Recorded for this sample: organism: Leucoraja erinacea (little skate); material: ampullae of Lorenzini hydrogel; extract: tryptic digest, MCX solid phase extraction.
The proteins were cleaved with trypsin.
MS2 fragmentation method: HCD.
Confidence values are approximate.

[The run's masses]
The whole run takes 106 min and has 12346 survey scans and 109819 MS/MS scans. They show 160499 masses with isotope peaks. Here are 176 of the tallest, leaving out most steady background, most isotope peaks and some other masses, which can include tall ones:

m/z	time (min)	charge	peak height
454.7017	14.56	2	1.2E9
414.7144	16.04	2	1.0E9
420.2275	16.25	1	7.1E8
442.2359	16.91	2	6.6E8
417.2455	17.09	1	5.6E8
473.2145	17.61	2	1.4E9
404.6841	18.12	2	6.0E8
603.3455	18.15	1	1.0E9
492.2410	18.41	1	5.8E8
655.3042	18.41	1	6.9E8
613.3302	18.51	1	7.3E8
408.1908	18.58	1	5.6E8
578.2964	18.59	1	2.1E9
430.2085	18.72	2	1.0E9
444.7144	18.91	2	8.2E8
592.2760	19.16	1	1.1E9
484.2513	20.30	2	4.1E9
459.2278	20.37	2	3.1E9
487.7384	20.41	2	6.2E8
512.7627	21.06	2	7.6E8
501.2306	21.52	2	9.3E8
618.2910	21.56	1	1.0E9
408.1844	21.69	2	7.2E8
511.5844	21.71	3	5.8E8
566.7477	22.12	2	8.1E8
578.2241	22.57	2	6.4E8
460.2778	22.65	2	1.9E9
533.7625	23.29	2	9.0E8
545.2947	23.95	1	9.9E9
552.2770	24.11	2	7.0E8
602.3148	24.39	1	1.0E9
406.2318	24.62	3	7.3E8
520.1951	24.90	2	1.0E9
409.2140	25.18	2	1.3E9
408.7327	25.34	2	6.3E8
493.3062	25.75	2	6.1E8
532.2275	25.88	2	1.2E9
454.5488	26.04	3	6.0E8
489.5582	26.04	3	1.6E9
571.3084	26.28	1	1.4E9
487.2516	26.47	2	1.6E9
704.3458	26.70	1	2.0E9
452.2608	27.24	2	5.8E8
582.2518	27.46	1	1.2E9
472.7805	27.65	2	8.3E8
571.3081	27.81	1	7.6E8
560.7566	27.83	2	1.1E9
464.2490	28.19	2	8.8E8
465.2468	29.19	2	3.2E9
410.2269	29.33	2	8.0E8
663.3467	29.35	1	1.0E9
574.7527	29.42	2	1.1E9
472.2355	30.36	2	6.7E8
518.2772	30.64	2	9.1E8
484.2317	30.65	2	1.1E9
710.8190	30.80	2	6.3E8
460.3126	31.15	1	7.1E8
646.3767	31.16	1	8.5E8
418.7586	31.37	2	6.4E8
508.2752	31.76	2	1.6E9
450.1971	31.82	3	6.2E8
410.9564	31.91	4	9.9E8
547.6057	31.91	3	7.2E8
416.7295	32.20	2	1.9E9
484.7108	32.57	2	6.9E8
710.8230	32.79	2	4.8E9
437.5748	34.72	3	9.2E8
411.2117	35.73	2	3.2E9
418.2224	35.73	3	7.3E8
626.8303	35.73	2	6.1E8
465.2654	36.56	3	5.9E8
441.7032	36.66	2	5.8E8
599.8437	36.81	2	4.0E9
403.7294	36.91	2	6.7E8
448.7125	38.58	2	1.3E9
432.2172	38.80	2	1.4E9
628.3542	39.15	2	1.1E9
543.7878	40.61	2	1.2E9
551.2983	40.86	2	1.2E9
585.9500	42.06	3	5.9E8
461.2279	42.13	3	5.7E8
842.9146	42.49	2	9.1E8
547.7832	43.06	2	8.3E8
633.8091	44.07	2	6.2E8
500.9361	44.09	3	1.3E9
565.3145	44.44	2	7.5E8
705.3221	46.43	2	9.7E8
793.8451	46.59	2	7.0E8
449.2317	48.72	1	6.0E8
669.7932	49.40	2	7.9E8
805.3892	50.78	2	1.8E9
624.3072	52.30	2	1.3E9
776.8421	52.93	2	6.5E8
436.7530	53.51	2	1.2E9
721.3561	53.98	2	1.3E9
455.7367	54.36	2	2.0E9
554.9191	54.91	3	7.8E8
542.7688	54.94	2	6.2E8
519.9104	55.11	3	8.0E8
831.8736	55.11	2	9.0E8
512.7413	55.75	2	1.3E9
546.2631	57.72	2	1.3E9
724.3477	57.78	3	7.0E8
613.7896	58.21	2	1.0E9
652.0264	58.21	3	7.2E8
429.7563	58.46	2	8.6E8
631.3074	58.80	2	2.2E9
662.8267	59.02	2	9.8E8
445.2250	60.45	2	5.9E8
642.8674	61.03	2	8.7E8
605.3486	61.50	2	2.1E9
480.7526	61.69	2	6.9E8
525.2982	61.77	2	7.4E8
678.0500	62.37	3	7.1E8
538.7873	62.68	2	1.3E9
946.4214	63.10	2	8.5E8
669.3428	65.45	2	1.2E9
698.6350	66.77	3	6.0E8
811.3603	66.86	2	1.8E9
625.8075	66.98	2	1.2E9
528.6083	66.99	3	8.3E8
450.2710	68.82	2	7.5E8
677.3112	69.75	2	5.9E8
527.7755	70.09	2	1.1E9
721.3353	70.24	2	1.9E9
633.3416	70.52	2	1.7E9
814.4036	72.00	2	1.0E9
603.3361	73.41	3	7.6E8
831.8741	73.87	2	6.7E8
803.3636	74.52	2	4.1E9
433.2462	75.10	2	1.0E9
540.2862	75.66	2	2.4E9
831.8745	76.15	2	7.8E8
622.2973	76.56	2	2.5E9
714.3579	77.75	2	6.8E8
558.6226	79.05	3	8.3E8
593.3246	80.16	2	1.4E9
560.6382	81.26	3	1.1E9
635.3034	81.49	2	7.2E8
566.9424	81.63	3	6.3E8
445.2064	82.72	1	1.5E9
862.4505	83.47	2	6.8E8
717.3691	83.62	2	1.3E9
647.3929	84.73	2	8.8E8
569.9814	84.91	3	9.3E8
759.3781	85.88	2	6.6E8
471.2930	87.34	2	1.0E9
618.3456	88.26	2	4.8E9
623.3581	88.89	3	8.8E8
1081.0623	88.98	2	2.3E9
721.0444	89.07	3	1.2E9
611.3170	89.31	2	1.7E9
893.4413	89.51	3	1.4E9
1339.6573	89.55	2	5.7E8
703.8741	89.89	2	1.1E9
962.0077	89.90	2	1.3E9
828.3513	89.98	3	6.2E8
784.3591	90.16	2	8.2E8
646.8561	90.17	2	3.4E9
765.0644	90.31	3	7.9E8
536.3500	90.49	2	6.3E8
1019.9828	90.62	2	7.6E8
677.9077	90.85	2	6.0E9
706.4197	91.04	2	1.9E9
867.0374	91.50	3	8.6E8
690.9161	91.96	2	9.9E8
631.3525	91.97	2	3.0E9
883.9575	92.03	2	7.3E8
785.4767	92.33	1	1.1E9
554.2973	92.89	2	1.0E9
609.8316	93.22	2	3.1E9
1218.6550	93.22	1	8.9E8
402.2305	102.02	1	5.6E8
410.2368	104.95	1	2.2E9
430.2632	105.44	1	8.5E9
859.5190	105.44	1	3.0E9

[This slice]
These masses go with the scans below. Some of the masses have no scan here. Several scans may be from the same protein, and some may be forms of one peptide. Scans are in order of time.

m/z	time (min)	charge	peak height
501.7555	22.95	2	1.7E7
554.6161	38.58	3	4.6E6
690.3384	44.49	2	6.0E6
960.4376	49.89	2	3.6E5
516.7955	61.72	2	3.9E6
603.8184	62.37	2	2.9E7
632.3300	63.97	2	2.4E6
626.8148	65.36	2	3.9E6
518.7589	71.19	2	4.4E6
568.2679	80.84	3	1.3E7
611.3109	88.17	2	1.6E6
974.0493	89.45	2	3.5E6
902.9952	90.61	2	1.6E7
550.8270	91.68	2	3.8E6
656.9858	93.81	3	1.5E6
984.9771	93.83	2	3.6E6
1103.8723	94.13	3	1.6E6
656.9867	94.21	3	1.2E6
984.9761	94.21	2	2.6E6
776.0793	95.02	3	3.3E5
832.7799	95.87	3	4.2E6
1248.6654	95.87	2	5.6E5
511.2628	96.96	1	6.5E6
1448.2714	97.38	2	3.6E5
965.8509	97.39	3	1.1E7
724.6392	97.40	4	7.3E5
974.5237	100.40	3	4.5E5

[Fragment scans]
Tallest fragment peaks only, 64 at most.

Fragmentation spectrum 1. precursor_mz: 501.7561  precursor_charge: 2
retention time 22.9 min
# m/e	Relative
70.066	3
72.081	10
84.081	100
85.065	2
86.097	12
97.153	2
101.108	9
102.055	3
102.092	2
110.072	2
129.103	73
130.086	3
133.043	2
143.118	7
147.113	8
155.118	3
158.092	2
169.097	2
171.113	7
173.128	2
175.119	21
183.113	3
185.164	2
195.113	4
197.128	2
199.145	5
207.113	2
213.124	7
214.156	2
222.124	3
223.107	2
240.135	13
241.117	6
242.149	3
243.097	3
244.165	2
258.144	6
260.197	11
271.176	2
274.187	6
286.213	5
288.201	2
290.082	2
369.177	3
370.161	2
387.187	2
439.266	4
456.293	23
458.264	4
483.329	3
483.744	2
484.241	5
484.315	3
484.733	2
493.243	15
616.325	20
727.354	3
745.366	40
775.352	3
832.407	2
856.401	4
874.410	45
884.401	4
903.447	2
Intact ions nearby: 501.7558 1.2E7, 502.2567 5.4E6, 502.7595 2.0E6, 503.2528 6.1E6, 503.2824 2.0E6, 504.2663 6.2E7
Putative IDs: no reliable match

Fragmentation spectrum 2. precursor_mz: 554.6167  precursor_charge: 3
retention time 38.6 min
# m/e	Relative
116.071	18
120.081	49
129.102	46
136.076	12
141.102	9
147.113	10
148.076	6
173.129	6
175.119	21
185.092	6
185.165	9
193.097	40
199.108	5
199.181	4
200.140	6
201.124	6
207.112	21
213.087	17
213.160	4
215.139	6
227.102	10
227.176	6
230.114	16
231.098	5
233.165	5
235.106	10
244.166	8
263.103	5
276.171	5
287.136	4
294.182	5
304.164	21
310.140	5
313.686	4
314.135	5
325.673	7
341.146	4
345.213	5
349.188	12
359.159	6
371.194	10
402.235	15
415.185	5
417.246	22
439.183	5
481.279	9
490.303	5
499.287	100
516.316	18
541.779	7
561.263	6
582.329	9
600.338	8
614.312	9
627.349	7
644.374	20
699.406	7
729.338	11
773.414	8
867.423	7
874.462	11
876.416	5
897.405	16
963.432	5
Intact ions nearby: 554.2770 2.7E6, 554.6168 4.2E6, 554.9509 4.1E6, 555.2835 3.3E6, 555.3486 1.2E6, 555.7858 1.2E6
Putative IDs:
1. LKGEATVSFDDPPSAK (confident)
Protein: RNA-binding protein FUS (FUS, P35637, Homo sapiens)
Fragment ions: 120.081 -> immonium F; 129.102 -> y1-H2O; 141.102 -> b3-H2O(2+); 147.113 -> y1; 200.140 -> y2-H2O; 201.124 -> y2-NH3; 310.140 -> int. DPP; 359.159 -> int. GEAT; 402.235 -> y4; 481.279 -> b5-H2O; 499.287 -> b5; 582.329 -> b6-H2O; 600.338 -> b6; 614.312 -> y6; 699.406 -> b7; 729.338 -> y7; 876.416 -> y8; 963.432 -> y9

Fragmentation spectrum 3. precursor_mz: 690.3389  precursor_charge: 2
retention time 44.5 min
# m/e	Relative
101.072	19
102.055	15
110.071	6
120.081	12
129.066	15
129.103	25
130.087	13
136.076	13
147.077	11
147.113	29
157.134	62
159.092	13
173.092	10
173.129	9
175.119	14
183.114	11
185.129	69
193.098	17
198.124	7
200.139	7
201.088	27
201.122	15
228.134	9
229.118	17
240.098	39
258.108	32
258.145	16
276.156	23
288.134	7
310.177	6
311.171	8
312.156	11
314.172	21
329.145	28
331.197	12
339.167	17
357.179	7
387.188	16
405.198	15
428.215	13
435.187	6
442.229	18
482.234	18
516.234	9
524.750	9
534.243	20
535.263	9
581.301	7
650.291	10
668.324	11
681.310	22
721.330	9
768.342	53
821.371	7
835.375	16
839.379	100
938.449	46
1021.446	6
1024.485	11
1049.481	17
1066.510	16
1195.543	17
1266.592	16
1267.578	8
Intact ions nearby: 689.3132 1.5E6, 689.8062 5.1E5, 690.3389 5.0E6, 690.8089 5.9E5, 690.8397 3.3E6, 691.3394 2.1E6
Putative IDs:
1. IAEQVASFQ(deam)EEK (confident)
Protein: Catenin alpha-1 (CTNNA1, P35221, Homo sapiens)
Fragment ions: 101.072 -> immonium Q; 102.055 -> immonium E; 120.081 -> immonium F; 129.103 -> y1-H2O; 130.087 -> y1-NH3; 147.113 -> y1; 157.134 -> a2; 173.092 -> int. AE-CO; 185.129 -> b2; 200.139 -> int. QV-CO; 201.088 -> int. AE; 228.134 -> int. QV; 240.098 -> int. EQ-H2O; 258.108 -> int. EQ; 258.145 -> y2-H2O; 276.156 -> y2; 314.172 -> b3; 329.145 -> int. AEQ; 339.167 -> int. EQV-H2O; 357.179 -> int. EQV; 387.188 -> y3-H2O; 405.198 -> y3; 428.215 -> int. AEQV; 435.187 -> int. ASFQ(deam); 442.229 -> b4; 516.234 -> y4-H2O; 524.750 -> y9-H2O(2+); 534.243 -> y4; 681.310 -> y5; 768.342 -> y6; 821.371 -> y7-H2O; 839.379 -> y7; 938.449 -> y8; 1049.481 -> y9-NH3; 1066.510 -> y9; 1195.543 -> y10; 1266.592 -> y11

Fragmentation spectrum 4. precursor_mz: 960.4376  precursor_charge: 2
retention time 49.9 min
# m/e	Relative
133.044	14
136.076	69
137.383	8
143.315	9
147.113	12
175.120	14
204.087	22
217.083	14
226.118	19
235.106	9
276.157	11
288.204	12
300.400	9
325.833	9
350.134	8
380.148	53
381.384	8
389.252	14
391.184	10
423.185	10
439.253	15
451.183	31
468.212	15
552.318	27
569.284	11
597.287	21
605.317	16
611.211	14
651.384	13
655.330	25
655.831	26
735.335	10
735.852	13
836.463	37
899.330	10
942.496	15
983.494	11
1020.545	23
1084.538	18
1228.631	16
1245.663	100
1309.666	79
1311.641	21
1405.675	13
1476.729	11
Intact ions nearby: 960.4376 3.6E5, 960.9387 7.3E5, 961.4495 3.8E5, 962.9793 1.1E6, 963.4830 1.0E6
Putative IDs: none found

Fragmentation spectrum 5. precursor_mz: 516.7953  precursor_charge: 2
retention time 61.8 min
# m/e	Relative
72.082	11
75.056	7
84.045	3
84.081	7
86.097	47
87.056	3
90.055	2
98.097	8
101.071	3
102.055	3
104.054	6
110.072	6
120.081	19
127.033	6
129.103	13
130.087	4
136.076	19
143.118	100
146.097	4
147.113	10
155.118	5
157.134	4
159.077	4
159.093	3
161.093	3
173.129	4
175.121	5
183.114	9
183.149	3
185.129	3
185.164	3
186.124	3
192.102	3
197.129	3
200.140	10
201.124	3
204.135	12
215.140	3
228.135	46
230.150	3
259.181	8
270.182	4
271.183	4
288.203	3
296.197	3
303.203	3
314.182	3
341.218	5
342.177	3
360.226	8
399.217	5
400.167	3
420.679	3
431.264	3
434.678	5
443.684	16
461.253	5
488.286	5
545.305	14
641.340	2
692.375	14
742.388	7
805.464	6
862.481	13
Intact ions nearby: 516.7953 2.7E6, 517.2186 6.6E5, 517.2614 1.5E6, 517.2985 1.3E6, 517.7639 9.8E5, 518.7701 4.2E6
Putative IDs:
1. AVGLFGVNQK (confident)
Protein: RecF/RecN/SMC N-terminal domain-containing protein (C23H4.6, Q93250, Caenorhabditis elegans)
Fragment ions: 72.082 -> immonium V; 84.045 -> immonium Q-NH3; 84.081 -> immonium K-NH3; 86.097 -> immonium L/I; 87.056 -> immonium N; 101.071 -> immonium Q; 120.081 -> immonium F; 129.103 -> y1-H2O; 130.087 -> y1-NH3; 143.118 -> a2; 147.113 -> y1; 200.140 -> a3; 228.135 -> b3; 270.182 -> int. VGL; 341.218 -> b4; 342.177 -> int. VNQ; 488.286 -> b5; 545.305 -> b6; 692.375 -> y6; 805.464 -> y7; 862.481 -> y8

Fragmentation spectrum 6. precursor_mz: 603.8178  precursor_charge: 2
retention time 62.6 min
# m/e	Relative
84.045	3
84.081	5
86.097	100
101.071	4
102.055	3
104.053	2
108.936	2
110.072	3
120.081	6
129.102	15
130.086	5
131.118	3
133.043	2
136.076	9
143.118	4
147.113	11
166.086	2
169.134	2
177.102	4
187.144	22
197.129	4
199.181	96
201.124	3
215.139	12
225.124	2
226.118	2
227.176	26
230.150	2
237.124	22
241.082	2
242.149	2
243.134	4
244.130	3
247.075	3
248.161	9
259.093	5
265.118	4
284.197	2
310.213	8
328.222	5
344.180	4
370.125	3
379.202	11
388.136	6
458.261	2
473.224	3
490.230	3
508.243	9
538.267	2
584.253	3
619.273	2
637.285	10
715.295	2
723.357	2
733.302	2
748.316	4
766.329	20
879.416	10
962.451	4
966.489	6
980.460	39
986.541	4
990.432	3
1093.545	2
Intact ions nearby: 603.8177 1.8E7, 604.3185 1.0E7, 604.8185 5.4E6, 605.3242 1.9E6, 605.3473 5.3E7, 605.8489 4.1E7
Putative IDs:
1. LITLEEEMTK (confident)
Protein: Protein disulfide-isomerase (P4HB, P07237, Homo sapiens)
Fragment ions: 84.045 -> immonium E-H2O; 84.081 -> immonium K-NH3; 86.097 -> immonium L/I; 102.055 -> immonium E; 104.053 -> immonium M; 129.102 -> y1-H2O; 130.086 -> y1-NH3; 147.113 -> y1; 187.144 -> int. IT-CO; 197.129 -> int. IT-H2O; 199.181 -> a2; 215.139 -> int. IT; 225.124 -> int. LE-H2O; 227.176 -> b2; 230.150 -> y2-H2O; 241.082 -> int. EE-H2O; 243.134 -> int. LE; 248.161 -> y2; 259.093 -> int. EE; 310.213 -> b3-H2O; 328.222 -> b3; 344.180 -> int. TLE; 370.125 -> int. EEE-H2O; 379.202 -> y3; 388.136 -> int. EEE; 473.224 -> int. TLEE; 490.230 -> y4-H2O; 508.243 -> y4; 538.267 -> y9-H2O(2+); 619.273 -> y5-H2O; 637.285 -> y5; 748.316 -> y6-H2O; 766.329 -> y6; 879.416 -> y7; 962.451 -> y8-H2O; 980.460 -> y8; 1093.545 -> y9

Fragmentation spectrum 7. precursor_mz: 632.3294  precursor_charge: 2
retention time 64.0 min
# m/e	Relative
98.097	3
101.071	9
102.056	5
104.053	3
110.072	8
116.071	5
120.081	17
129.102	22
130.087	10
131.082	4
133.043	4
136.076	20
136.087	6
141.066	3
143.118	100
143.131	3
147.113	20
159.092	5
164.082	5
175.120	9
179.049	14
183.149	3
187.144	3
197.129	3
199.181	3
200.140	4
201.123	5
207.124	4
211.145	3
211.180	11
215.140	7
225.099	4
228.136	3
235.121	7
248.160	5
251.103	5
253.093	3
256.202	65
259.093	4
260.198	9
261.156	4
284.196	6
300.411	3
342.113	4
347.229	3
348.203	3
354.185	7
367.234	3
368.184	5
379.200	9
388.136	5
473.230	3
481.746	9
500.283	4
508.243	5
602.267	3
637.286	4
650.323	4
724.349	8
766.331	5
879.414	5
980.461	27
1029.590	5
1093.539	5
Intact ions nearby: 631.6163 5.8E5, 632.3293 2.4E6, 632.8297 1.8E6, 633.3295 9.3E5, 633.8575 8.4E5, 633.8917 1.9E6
Compared with scan 6, this peptide measures about 57.02 Da heavier. Shared peaks include that scan's y2, y3, y4, y5, y6, y7, y8 and y9. Moved by the same mass: that scan's b2 to 284.196.
Putative IDs:
1. (cam)-LITLEEEMTK (fairly confident)
Protein: Protein disulfide-isomerase (P4HB, P07237, Homo sapiens)
Fragment ions: 102.056 -> immonium E; 104.053 -> immonium M; 129.102 -> y1-H2O; 130.087 -> y1-NH3; 143.118 -> a1; 147.113 -> y1; 187.144 -> int. IT-CO; 197.129 -> int. IT-H2O; 215.140 -> int. IT; 248.160 -> y2; 256.202 -> a2; 259.093 -> int. EE; 284.196 -> b2; 367.234 -> b3-H2O; 379.200 -> y3; 388.136 -> int. EEE; 508.243 -> y4; 637.286 -> y5; 766.331 -> y6; 879.414 -> y7; 980.461 -> y8; 1093.539 -> y9

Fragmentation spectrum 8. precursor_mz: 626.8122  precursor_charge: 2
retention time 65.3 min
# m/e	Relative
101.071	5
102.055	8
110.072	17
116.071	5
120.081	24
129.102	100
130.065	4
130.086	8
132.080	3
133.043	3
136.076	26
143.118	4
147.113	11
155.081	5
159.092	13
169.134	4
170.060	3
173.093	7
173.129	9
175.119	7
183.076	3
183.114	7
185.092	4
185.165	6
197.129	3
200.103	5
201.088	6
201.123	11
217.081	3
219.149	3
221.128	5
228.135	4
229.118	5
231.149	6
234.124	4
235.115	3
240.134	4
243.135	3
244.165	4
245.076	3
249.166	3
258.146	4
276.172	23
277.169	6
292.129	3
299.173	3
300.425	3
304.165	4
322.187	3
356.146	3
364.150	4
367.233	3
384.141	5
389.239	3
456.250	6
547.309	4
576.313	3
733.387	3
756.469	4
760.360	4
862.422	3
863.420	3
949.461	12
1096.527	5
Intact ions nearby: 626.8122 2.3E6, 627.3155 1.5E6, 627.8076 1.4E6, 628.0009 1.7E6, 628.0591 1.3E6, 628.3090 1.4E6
Putative IDs:
1. (cam)-VFSEWSAIEK (fairly confident)
Protein: Sorting nexin-4 (SNX4, O95219, Homo sapiens)
Fragment ions: 102.055 -> immonium E; 120.081 -> immonium F; 129.102 -> a1; 130.086 -> y1-NH3; 147.113 -> y1; 159.092 -> immonium W; 217.081 -> int. SE; 243.135 -> int. IE; 258.146 -> y2-H2O; 276.172 -> a2; 304.165 -> b2; 364.150 -> int. FSE; 389.239 -> y3; 547.309 -> y5; 733.387 -> y6; 862.422 -> y7; 949.461 -> y8; 1096.527 -> y9

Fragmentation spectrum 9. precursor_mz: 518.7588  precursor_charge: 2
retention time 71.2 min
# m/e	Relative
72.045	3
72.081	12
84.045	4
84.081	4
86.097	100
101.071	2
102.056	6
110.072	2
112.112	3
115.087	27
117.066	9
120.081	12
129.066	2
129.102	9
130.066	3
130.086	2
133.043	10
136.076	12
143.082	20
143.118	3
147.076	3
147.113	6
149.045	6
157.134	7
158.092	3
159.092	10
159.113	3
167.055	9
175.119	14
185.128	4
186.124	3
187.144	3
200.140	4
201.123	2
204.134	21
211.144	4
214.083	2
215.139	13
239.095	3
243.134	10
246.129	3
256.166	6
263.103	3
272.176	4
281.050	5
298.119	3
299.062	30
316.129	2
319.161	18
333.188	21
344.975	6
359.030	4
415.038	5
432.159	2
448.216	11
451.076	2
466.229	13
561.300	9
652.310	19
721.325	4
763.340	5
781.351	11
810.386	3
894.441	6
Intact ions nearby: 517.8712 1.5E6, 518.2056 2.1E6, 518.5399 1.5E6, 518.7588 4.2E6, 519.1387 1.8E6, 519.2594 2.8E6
Putative IDs: no confident match

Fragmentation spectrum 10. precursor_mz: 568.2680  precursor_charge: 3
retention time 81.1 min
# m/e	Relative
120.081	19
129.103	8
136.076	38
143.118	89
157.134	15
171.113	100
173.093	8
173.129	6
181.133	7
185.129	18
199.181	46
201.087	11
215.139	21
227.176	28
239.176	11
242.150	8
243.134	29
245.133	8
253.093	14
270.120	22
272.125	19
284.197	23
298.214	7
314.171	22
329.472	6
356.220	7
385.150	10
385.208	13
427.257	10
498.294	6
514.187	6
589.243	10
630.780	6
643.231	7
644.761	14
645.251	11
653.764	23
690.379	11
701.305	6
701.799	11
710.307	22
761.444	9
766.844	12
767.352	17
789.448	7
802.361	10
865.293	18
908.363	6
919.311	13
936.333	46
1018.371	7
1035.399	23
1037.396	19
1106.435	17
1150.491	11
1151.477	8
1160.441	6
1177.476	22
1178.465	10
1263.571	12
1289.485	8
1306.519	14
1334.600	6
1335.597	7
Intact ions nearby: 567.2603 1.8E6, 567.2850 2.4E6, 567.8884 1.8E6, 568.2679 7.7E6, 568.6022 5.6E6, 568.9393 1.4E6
Putative IDs: unknown

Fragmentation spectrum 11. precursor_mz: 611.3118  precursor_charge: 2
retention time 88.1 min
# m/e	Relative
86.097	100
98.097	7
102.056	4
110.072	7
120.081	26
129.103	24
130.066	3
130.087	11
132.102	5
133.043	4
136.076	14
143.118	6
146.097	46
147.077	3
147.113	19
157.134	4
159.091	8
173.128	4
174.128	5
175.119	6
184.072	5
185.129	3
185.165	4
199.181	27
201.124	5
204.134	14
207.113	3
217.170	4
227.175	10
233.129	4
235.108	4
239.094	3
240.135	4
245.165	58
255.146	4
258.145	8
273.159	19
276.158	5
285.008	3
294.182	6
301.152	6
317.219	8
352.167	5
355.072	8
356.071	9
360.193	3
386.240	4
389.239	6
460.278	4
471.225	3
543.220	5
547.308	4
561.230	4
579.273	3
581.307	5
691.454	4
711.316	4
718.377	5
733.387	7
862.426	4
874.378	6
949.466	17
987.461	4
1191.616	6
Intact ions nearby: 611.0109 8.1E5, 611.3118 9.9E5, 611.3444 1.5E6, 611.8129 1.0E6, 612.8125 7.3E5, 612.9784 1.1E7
Against scan 8, this peptide measures about 31.00 Da lighter. Recurring here: that scan's y1, y3, y5, y6, y7 and y8. Shifted by that mass: that scan's b2 to 273.159.
Putative IDs:
1. (+26)-VFSEWSAIEK (fairly confident)
Protein: Sorting nexin-4 (SNX4, O95219, Homo sapiens)
Fragment ions: 86.097 -> immonium L/I; 98.097 -> a1; 102.056 -> immonium E; 120.081 -> immonium F; 129.103 -> y1-H2O; 130.087 -> y1-NH3; 147.113 -> y1; 157.134 -> int. AI-CO; 159.091 -> immonium W; 185.129 -> int. AI; 207.113 -> int. FS-CO; 235.108 -> int. FS; 245.165 -> a2; 255.146 -> b2-H2O; 258.145 -> y2-H2O; 273.159 -> b2; 276.158 -> y2; 360.193 -> b3; 389.239 -> y3; 460.278 -> y4; 471.225 -> b4-H2O; 547.308 -> y5; 733.387 -> y6; 862.426 -> y7; 949.466 -> y8

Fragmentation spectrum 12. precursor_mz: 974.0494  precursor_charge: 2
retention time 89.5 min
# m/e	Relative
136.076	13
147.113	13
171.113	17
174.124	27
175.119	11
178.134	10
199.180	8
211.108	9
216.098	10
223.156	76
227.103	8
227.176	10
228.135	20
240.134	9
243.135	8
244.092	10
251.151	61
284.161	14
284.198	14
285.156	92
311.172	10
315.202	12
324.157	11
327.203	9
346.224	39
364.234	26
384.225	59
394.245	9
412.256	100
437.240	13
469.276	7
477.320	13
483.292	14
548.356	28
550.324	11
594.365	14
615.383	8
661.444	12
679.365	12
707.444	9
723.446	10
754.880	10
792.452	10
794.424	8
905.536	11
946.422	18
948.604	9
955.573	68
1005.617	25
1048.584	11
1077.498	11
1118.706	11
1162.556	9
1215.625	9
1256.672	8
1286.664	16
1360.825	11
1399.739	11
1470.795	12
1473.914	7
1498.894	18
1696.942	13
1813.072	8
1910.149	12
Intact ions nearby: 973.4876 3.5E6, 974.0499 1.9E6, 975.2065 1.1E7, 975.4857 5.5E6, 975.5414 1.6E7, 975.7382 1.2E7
Putative IDs: not identified

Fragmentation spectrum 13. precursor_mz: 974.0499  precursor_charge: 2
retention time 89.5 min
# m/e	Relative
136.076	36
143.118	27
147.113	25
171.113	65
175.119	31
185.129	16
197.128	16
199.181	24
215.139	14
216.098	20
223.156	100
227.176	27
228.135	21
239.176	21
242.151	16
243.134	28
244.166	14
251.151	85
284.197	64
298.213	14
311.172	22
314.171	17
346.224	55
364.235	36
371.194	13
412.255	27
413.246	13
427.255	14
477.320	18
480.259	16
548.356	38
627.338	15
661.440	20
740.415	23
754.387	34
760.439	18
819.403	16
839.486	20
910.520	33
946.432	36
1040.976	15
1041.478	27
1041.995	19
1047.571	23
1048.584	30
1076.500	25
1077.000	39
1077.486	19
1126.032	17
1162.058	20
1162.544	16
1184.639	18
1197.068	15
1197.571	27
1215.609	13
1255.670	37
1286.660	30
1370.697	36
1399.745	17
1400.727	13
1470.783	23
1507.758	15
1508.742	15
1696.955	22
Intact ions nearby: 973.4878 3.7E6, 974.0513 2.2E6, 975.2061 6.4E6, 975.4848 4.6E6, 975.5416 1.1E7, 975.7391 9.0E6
Putative IDs: not identified

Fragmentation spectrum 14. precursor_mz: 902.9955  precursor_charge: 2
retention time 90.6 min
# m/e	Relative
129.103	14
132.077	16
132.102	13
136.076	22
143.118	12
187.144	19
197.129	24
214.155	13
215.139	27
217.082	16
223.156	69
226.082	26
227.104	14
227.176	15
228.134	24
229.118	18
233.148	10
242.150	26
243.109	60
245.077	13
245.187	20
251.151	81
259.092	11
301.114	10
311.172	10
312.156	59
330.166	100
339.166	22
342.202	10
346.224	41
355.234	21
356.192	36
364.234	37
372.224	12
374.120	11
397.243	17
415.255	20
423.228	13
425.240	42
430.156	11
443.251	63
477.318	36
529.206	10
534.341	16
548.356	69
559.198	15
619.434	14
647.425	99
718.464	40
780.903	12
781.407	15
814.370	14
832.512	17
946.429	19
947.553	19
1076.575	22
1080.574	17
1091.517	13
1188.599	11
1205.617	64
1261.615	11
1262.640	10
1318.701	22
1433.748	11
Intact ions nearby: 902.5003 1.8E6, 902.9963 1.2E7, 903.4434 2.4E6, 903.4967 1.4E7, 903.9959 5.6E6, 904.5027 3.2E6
Putative IDs:
1. HILLAVANDEELNQLL (confident)
Protein: Core histone macro-H2A.1 (MACROH2A1, O75367, Homo sapiens) (or a close relative)
Fragment ions: 132.102 -> y1; 223.156 -> a2; 227.176 -> y2-H2O; 242.150 -> int. AVA; 245.187 -> y2; 251.151 -> b2; 301.114 -> int. AND; 346.224 -> b3-H2O; 355.234 -> y3-H2O; 356.192 -> int. LNQ; 364.234 -> b3; 374.120 -> int. DEE; 430.156 -> int. ANDE; 477.318 -> b4; 548.356 -> b5; 647.425 -> b6; 718.464 -> b7; 780.903 -> b14(2+); 781.407 -> b14(2+) M+1; 832.512 -> b8; 1076.575 -> b10; 1188.599 -> b11-NH3; 1205.617 -> b11; 1318.701 -> b12

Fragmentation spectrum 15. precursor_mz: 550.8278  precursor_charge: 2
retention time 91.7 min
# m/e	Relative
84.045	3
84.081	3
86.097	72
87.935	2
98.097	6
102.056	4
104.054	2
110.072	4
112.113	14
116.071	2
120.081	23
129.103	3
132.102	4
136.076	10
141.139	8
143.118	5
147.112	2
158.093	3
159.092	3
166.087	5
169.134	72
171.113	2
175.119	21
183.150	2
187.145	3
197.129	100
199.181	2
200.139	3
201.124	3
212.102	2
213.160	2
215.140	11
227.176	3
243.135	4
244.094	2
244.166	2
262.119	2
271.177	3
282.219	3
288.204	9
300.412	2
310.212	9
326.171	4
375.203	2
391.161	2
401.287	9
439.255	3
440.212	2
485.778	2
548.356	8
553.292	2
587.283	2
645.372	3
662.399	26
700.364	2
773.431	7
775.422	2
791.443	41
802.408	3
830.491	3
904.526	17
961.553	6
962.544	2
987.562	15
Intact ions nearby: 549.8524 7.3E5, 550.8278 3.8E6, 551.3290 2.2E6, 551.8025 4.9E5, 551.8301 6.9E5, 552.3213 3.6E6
Putative IDs:
1. (+26)-IGLENFLLR (fairly confident)
Protein: Sorting nexin-4 (SNX4, O95219, Homo sapiens)
Fragment ions: 84.045 -> immonium E-H2O; 86.097 -> immonium L/I; 102.056 -> immonium E; 112.113 -> a1; 120.081 -> immonium F; 143.118 -> int. GL-CO; 158.093 -> y1-NH3; 169.134 -> a2; 171.113 -> int. GL; 175.119 -> y1; 197.129 -> b2; 199.181 -> int. LL-CO; 215.140 -> int. LE-CO; 227.176 -> int. LL; 243.135 -> int. LE; 244.094 -> int. EN; 262.119 -> int. NF; 271.177 -> y2-NH3; 282.219 -> a3; 288.204 -> y2; 310.212 -> b3; 375.203 -> int. NFL; 391.161 -> int. ENF; 401.287 -> y3; 439.255 -> b4; 548.356 -> y4; 645.372 -> y5-NH3; 662.399 -> y5; 700.364 -> b6; 773.431 -> y6-H2O; 791.443 -> y6; 904.526 -> y7; 961.553 -> y8

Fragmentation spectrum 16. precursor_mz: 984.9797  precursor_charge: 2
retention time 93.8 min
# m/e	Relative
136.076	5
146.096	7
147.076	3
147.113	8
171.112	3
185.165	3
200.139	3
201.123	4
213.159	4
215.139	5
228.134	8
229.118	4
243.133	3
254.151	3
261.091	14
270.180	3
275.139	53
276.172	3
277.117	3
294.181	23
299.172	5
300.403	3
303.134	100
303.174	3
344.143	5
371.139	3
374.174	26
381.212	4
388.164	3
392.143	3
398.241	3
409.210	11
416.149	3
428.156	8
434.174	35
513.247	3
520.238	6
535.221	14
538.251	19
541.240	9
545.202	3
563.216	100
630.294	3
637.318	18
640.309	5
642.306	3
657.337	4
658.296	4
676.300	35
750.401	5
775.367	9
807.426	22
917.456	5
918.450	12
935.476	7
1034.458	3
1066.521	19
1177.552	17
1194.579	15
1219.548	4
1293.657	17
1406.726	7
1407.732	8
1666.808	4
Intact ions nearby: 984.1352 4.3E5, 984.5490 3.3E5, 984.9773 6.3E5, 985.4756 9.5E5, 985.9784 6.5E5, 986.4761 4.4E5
Putative IDs:
1. LDSELRNM(ox)QDLVEDFK as its M+1 isotope (fairly confident)
Protein: Keratin, type II cytoskeletal 5 (KRT5, P13647, Homo sapiens) (or a close relative), a common contaminant
Fragment ions: 147.113 -> y1; 201.123 -> a2; 229.118 -> b2; 276.172 -> y2-H2O; 294.181 -> y2; 409.210 -> y3; 520.238 -> y4-H2O; 538.251 -> y4; 637.318 -> y5; 750.401 -> y6

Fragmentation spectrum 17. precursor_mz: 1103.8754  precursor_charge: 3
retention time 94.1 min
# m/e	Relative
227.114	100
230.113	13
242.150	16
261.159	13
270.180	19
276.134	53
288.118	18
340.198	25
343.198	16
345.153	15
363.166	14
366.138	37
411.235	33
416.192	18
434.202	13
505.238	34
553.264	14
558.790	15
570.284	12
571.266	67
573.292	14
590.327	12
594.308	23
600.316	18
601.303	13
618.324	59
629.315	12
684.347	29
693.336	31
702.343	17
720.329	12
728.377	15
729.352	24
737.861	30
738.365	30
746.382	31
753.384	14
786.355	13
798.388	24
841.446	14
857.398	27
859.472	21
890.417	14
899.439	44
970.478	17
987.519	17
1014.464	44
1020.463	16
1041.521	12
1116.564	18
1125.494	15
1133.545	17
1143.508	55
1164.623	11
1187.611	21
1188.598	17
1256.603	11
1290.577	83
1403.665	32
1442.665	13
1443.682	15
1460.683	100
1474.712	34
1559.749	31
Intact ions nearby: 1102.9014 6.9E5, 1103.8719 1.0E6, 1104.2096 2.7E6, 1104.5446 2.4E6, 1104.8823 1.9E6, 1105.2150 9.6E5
Putative IDs:
1. FQSAAIGALQEASEAYLVGLFEDTNLC(cam)AIHA (confident)
Protein: Histone H3.3 type 1 (his-71, Q10453, Caenorhabditis elegans) (or a close relative)
Fragment ions: 227.114 -> y2; 230.113 -> int. SAA; 242.150 -> int. LQ; 261.159 -> int. LF; 270.180 -> int. LVG; 276.134 -> b2; 288.118 -> int. EAS; 340.198 -> y3; 343.198 -> int. SAAI; 345.153 -> b3-H2O; 363.166 -> b3; 411.235 -> y4; 416.192 -> b4-H2O; 434.202 -> b4; 505.238 -> b5; 571.266 -> y5; 590.327 -> a6; 600.316 -> b6-H2O; 601.303 -> b6-NH3; 618.324 -> b6; 684.347 -> y6; 693.336 -> y12-H2O(2+); 728.377 -> b8-H2O; 729.352 -> b8-NH3; 746.382 -> b8; 798.388 -> y7; 859.472 -> b9; 899.439 -> y8; 987.519 -> b10; 1014.464 -> y9; 1116.564 -> b11; 1125.494 -> y10-H2O; 1143.508 -> y10; 1187.611 -> b12; 1290.577 -> y11; 1403.665 -> b14; 1442.665 -> y13-H2O; 1460.683 -> y13; 1474.712 -> b15; 1559.749 -> y14

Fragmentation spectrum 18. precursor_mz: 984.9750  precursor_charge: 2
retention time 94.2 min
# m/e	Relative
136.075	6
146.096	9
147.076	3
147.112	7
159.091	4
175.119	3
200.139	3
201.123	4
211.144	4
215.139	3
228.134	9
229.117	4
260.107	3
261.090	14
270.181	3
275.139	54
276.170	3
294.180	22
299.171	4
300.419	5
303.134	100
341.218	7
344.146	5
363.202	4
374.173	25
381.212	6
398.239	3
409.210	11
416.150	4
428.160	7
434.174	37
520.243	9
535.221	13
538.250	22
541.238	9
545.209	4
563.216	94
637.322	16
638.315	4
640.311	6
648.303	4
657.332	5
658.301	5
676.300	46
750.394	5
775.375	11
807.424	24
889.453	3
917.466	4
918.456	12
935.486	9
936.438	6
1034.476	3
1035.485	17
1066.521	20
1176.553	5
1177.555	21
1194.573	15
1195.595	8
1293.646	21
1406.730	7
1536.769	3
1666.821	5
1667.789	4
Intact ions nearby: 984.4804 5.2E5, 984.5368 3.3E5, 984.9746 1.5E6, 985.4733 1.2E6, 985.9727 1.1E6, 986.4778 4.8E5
Putative IDs:
1. LDSELRNM(ox)QDLVEDFK as its M+1 isotope (fairly confident)
Protein: Keratin, type II cytoskeletal 5 (KRT5, P13647, Homo sapiens) (or a close relative), a common contaminant
Fragment ions: 147.112 -> y1; 201.123 -> a2; 229.117 -> b2; 276.170 -> y2-H2O; 294.180 -> y2; 409.210 -> y3; 520.243 -> y4-H2O; 538.250 -> y4; 637.322 -> y5; 750.394 -> y6

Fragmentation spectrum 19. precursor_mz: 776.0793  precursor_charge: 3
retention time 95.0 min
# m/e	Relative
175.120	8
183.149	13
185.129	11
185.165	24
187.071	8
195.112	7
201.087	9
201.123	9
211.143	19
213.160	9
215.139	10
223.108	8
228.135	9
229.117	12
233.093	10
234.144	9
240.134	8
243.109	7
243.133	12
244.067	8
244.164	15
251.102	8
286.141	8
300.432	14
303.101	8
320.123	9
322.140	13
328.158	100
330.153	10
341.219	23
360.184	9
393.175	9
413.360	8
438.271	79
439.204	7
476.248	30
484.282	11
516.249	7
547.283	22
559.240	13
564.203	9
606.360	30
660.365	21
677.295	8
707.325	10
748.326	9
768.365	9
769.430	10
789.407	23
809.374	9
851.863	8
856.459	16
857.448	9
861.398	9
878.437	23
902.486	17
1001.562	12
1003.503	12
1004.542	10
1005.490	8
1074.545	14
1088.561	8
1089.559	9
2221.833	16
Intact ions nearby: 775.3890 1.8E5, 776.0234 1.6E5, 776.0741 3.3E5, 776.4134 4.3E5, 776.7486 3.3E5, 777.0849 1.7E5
Putative IDs:
1. YSAAILEYLTAEVLELAGNASK (fairly confident)
Protein: Histone H2A.Z (H2AZ1, P0C0S5, Homo sapiens) (or a close relative)
Fragment ions: 223.108 -> a2; 233.093 -> b2-H2O; 234.144 -> y2; 251.102 -> b2; 322.140 -> b3; 393.175 -> b4; 476.248 -> y5; 547.283 -> y6; 660.365 -> y7; 789.407 -> y8; 902.486 -> y9; 1001.562 -> y10

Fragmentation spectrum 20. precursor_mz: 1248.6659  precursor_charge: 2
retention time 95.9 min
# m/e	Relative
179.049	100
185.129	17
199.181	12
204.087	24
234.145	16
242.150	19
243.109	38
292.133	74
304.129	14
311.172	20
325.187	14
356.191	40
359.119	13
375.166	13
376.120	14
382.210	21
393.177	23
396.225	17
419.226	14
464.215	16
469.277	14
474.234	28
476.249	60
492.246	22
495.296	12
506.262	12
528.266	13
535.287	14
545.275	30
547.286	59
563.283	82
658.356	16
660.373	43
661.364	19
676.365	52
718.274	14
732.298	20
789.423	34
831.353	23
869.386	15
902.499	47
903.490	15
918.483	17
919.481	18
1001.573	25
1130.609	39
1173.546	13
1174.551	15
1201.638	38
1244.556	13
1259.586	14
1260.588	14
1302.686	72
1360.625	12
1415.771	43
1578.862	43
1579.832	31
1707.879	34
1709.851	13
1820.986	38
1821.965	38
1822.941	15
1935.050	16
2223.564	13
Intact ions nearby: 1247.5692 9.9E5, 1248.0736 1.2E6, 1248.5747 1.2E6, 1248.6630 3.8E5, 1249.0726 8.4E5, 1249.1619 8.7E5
Compared with scan 19, the neutral mass is about 170.10 Da heavier. Recurring here: scan 19's y2, y5, y6, y7, y8, y9 and y10. Moved by the same mass: scan 19's b3 to 492.246 (b5 here), b4 to 563.283 (b6 here).
Putative IDs:
1. AVYSAAILEYLTAEVLELAGNASK (confident)
Protein: Histone H2A.Z (H2AZ1, P0C0S5, Homo sapiens) (or a close relative)
Fragment ions: 185.129 -> int. AI; 234.145 -> y2; 242.150 -> int. LAG; 243.109 -> int. AGN; 356.191 -> int. LAGN; 393.177 -> int. YSAA; 419.226 -> y4; 474.234 -> b5-H2O; 476.249 -> y5; 492.246 -> b5; 535.287 -> a6; 545.275 -> b6-H2O; 547.286 -> y6; 563.283 -> b6; 658.356 -> b7-H2O; 660.373 -> y7; 676.365 -> b7; 789.423 -> y8; 902.499 -> y9; 918.483 -> b9; 919.481 -> b9 M+1; 1001.573 -> y10; 1130.609 -> y11; 1201.638 -> y12; 1302.686 -> y13; 1415.771 -> y14; 1578.862 -> y15; 1707.879 -> y16; 1820.986 -> y17

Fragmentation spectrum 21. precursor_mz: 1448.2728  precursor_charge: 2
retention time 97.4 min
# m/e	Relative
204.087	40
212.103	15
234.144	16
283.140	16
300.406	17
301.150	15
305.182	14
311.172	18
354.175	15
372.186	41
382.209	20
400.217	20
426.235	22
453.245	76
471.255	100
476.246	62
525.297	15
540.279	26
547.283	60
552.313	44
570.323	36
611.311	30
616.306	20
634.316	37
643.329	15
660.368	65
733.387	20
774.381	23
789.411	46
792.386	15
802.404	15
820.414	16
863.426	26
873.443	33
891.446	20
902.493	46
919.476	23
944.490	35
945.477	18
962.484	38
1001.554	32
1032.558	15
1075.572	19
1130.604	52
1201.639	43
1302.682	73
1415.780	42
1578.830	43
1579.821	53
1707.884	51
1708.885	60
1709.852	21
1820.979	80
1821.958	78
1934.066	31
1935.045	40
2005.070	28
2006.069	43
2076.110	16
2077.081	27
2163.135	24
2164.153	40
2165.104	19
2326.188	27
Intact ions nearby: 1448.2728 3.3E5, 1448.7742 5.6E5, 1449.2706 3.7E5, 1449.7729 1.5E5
Against scan 20, this peptide measures about 399.21 Da heavier. The peaks in common include scan 20's y10, y11, y12, y13, y14, y15, y16 and y17. Shifted by that mass: scan 20's b5 to 891.446 (b10 here), b6 to 962.484 (b11 here), b7 to 1075.572 (b12 here).
Putative IDs:
1. VGATAAVYSAAILEYLTAEVLELAGNASK (confident)
Protein: Histone H2A.Z (H2AZ1, P0C0S5, Homo sapiens) (or a close relative)
Fragment ions: 234.144 -> y2; 301.150 -> int. GATA; 305.182 -> y3; 311.172 -> b4-H2O; 382.209 -> b5-H2O; 400.217 -> b5; 453.245 -> b6-H2O; 471.255 -> b6; 476.246 -> y5; 547.283 -> y6; 552.313 -> b7-H2O; 570.323 -> b7; 643.329 -> y7-NH3; 660.368 -> y7; 733.387 -> b8; 789.411 -> y8; 802.404 -> b9-H2O; 820.414 -> b9; 873.443 -> b10-H2O; 891.446 -> b10; 902.493 -> y9; 944.490 -> b11-H2O; 962.484 -> b11; 1001.554 -> y10; 1075.572 -> b12; 1130.604 -> y11; 1201.639 -> y12; 1302.682 -> y13; 1415.780 -> y14; 1578.830 -> y15; 1579.821 -> y15 M+1; 1707.884 -> y16; 1708.885 -> y16 M+1; 1820.979 -> y17; 1934.066 -> y18; 2005.070 -> y19; 2006.069 -> y19 M+1; 2076.110 -> y20; 2163.135 -> y21; 2164.153 -> y21 M+1; 2326.188 -> y22

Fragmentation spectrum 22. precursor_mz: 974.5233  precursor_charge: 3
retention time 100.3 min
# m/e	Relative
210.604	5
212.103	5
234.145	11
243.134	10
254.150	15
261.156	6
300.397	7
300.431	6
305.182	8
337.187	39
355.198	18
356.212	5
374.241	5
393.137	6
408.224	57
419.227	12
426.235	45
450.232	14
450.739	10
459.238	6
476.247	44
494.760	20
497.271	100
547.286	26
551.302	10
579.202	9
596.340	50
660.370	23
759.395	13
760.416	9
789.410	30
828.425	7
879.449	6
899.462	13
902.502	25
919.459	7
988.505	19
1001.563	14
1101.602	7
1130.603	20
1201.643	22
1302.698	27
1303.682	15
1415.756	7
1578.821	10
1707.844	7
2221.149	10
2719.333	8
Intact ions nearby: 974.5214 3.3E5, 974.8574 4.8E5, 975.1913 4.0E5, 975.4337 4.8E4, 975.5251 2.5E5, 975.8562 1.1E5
Compared with scan 21, the neutral mass is about 26.02 Da heavier. Shared peaks include that scan's y8, y9, y10, y11, y12, y13, y14 and y15. Moved by the same mass: that scan's b5 to 426.235, b6 to 497.271, b7 to 596.340, b8 to 759.395, b11 to 988.505.
Putative IDs:
1. (+26)-VGATAAVYSAAILEYLTAEVLELAGNASK (fairly confident)
Protein: Histone H2A.Z (H2AZ1, P0C0S5, Homo sapiens) (or a close relative)
Fragment ions: 234.145 -> y2; 243.134 -> int. LE; 254.150 -> b3; 305.182 -> y3; 337.187 -> b4-H2O; 355.198 -> b4; 408.224 -> b5-H2O; 419.227 -> y4; 426.235 -> b5; 476.247 -> y5; 497.271 -> b6; 547.286 -> y6; 596.340 -> b7; 660.370 -> y7; 759.395 -> b8; 789.410 -> y8; 828.425 -> b9-H2O; 899.462 -> b10-H2O; 902.502 -> y9; 988.505 -> b11; 1001.563 -> y10; 1101.602 -> b12; 1130.603 -> y11; 1201.643 -> y12; 1302.698 -> y13; 1415.756 -> y14; 1578.821 -> y15

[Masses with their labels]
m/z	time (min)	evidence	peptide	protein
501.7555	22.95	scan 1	unlabelled	-
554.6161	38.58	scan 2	LKGEATVSFDDPPSAK	FUS
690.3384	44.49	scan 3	IAEQVASFQ(deam)EEK	CTNNA1
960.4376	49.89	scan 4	unlabelled	-
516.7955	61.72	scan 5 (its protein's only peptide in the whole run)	AVGLFGVNQK	C23H4.6 (rests on one peptide)
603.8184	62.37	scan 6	LITLEEEMTK	P4HB
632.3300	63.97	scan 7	(cam)-LITLEEEMTK	P4HB
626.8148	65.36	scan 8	(cam)-VFSEWSAIEK	SNX4
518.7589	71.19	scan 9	unlabelled	-
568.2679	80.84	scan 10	unlabelled	-
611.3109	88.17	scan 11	(+26)-VFSEWSAIEK	SNX4
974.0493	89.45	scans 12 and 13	unlabelled	-
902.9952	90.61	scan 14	HILLAVANDEELNQLL	MACROH2A1 (or a close relative)
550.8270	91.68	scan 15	(+26)-IGLENFLLR	SNX4
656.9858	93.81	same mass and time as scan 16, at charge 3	LDSELRNM(ox)QDLVEDFK as its M+1 isotope	KRT5 of Homo sapiens (or a close relative), a contaminant
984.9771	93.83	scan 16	LDSELRNM(ox)QDLVEDFK as its M+1 isotope	KRT5 of Homo sapiens (or a close relative), a contaminant
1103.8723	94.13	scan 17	FQSAAIGALQEASEAYLVGLFEDTNLC(cam)AIHA	his-71 (or a close relative)
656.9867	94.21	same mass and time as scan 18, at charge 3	LDSELRNM(ox)QDLVEDFK as its M+1 isotope	KRT5 of Homo sapiens (or a close relative), a contaminant
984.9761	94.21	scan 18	LDSELRNM(ox)QDLVEDFK as its M+1 isotope	KRT5 of Homo sapiens (or a close relative), a contaminant
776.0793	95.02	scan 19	YSAAILEYLTAEVLELAGNASK	H2AZ1 (or a close relative)
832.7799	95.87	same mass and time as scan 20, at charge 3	AVYSAAILEYLTAEVLELAGNASK	H2AZ1 (or a close relative)
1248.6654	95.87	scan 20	AVYSAAILEYLTAEVLELAGNASK	H2AZ1 (or a close relative)
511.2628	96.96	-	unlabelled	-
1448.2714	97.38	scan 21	VGATAAVYSAAILEYLTAEVLELAGNASK	H2AZ1 (or a close relative)
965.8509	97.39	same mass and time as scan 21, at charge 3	VGATAAVYSAAILEYLTAEVLELAGNASK	H2AZ1 (or a close relative)
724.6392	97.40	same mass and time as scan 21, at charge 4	VGATAAVYSAAILEYLTAEVLELAGNASK	H2AZ1 (or a close relative)
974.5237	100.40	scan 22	(+26)-VGATAAVYSAAILEYLTAEVLELAGNASK	H2AZ1 (or a close relative)

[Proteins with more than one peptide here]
- Scans 8, 11 and 15: 2 peptides of Sorting nexin-4 (SNX4, O95219, Homo sapiens). These scans cover residues 156-164 and 261-270 of its 450 residues.
- Scans 19, 20, 21 and 22: 3 peptides of Histone H2A.Z (H2AZ1, P0C0S5, Homo sapiens). These scans cover residues 47-75 of its 128 residues. Each could also come from a close relative.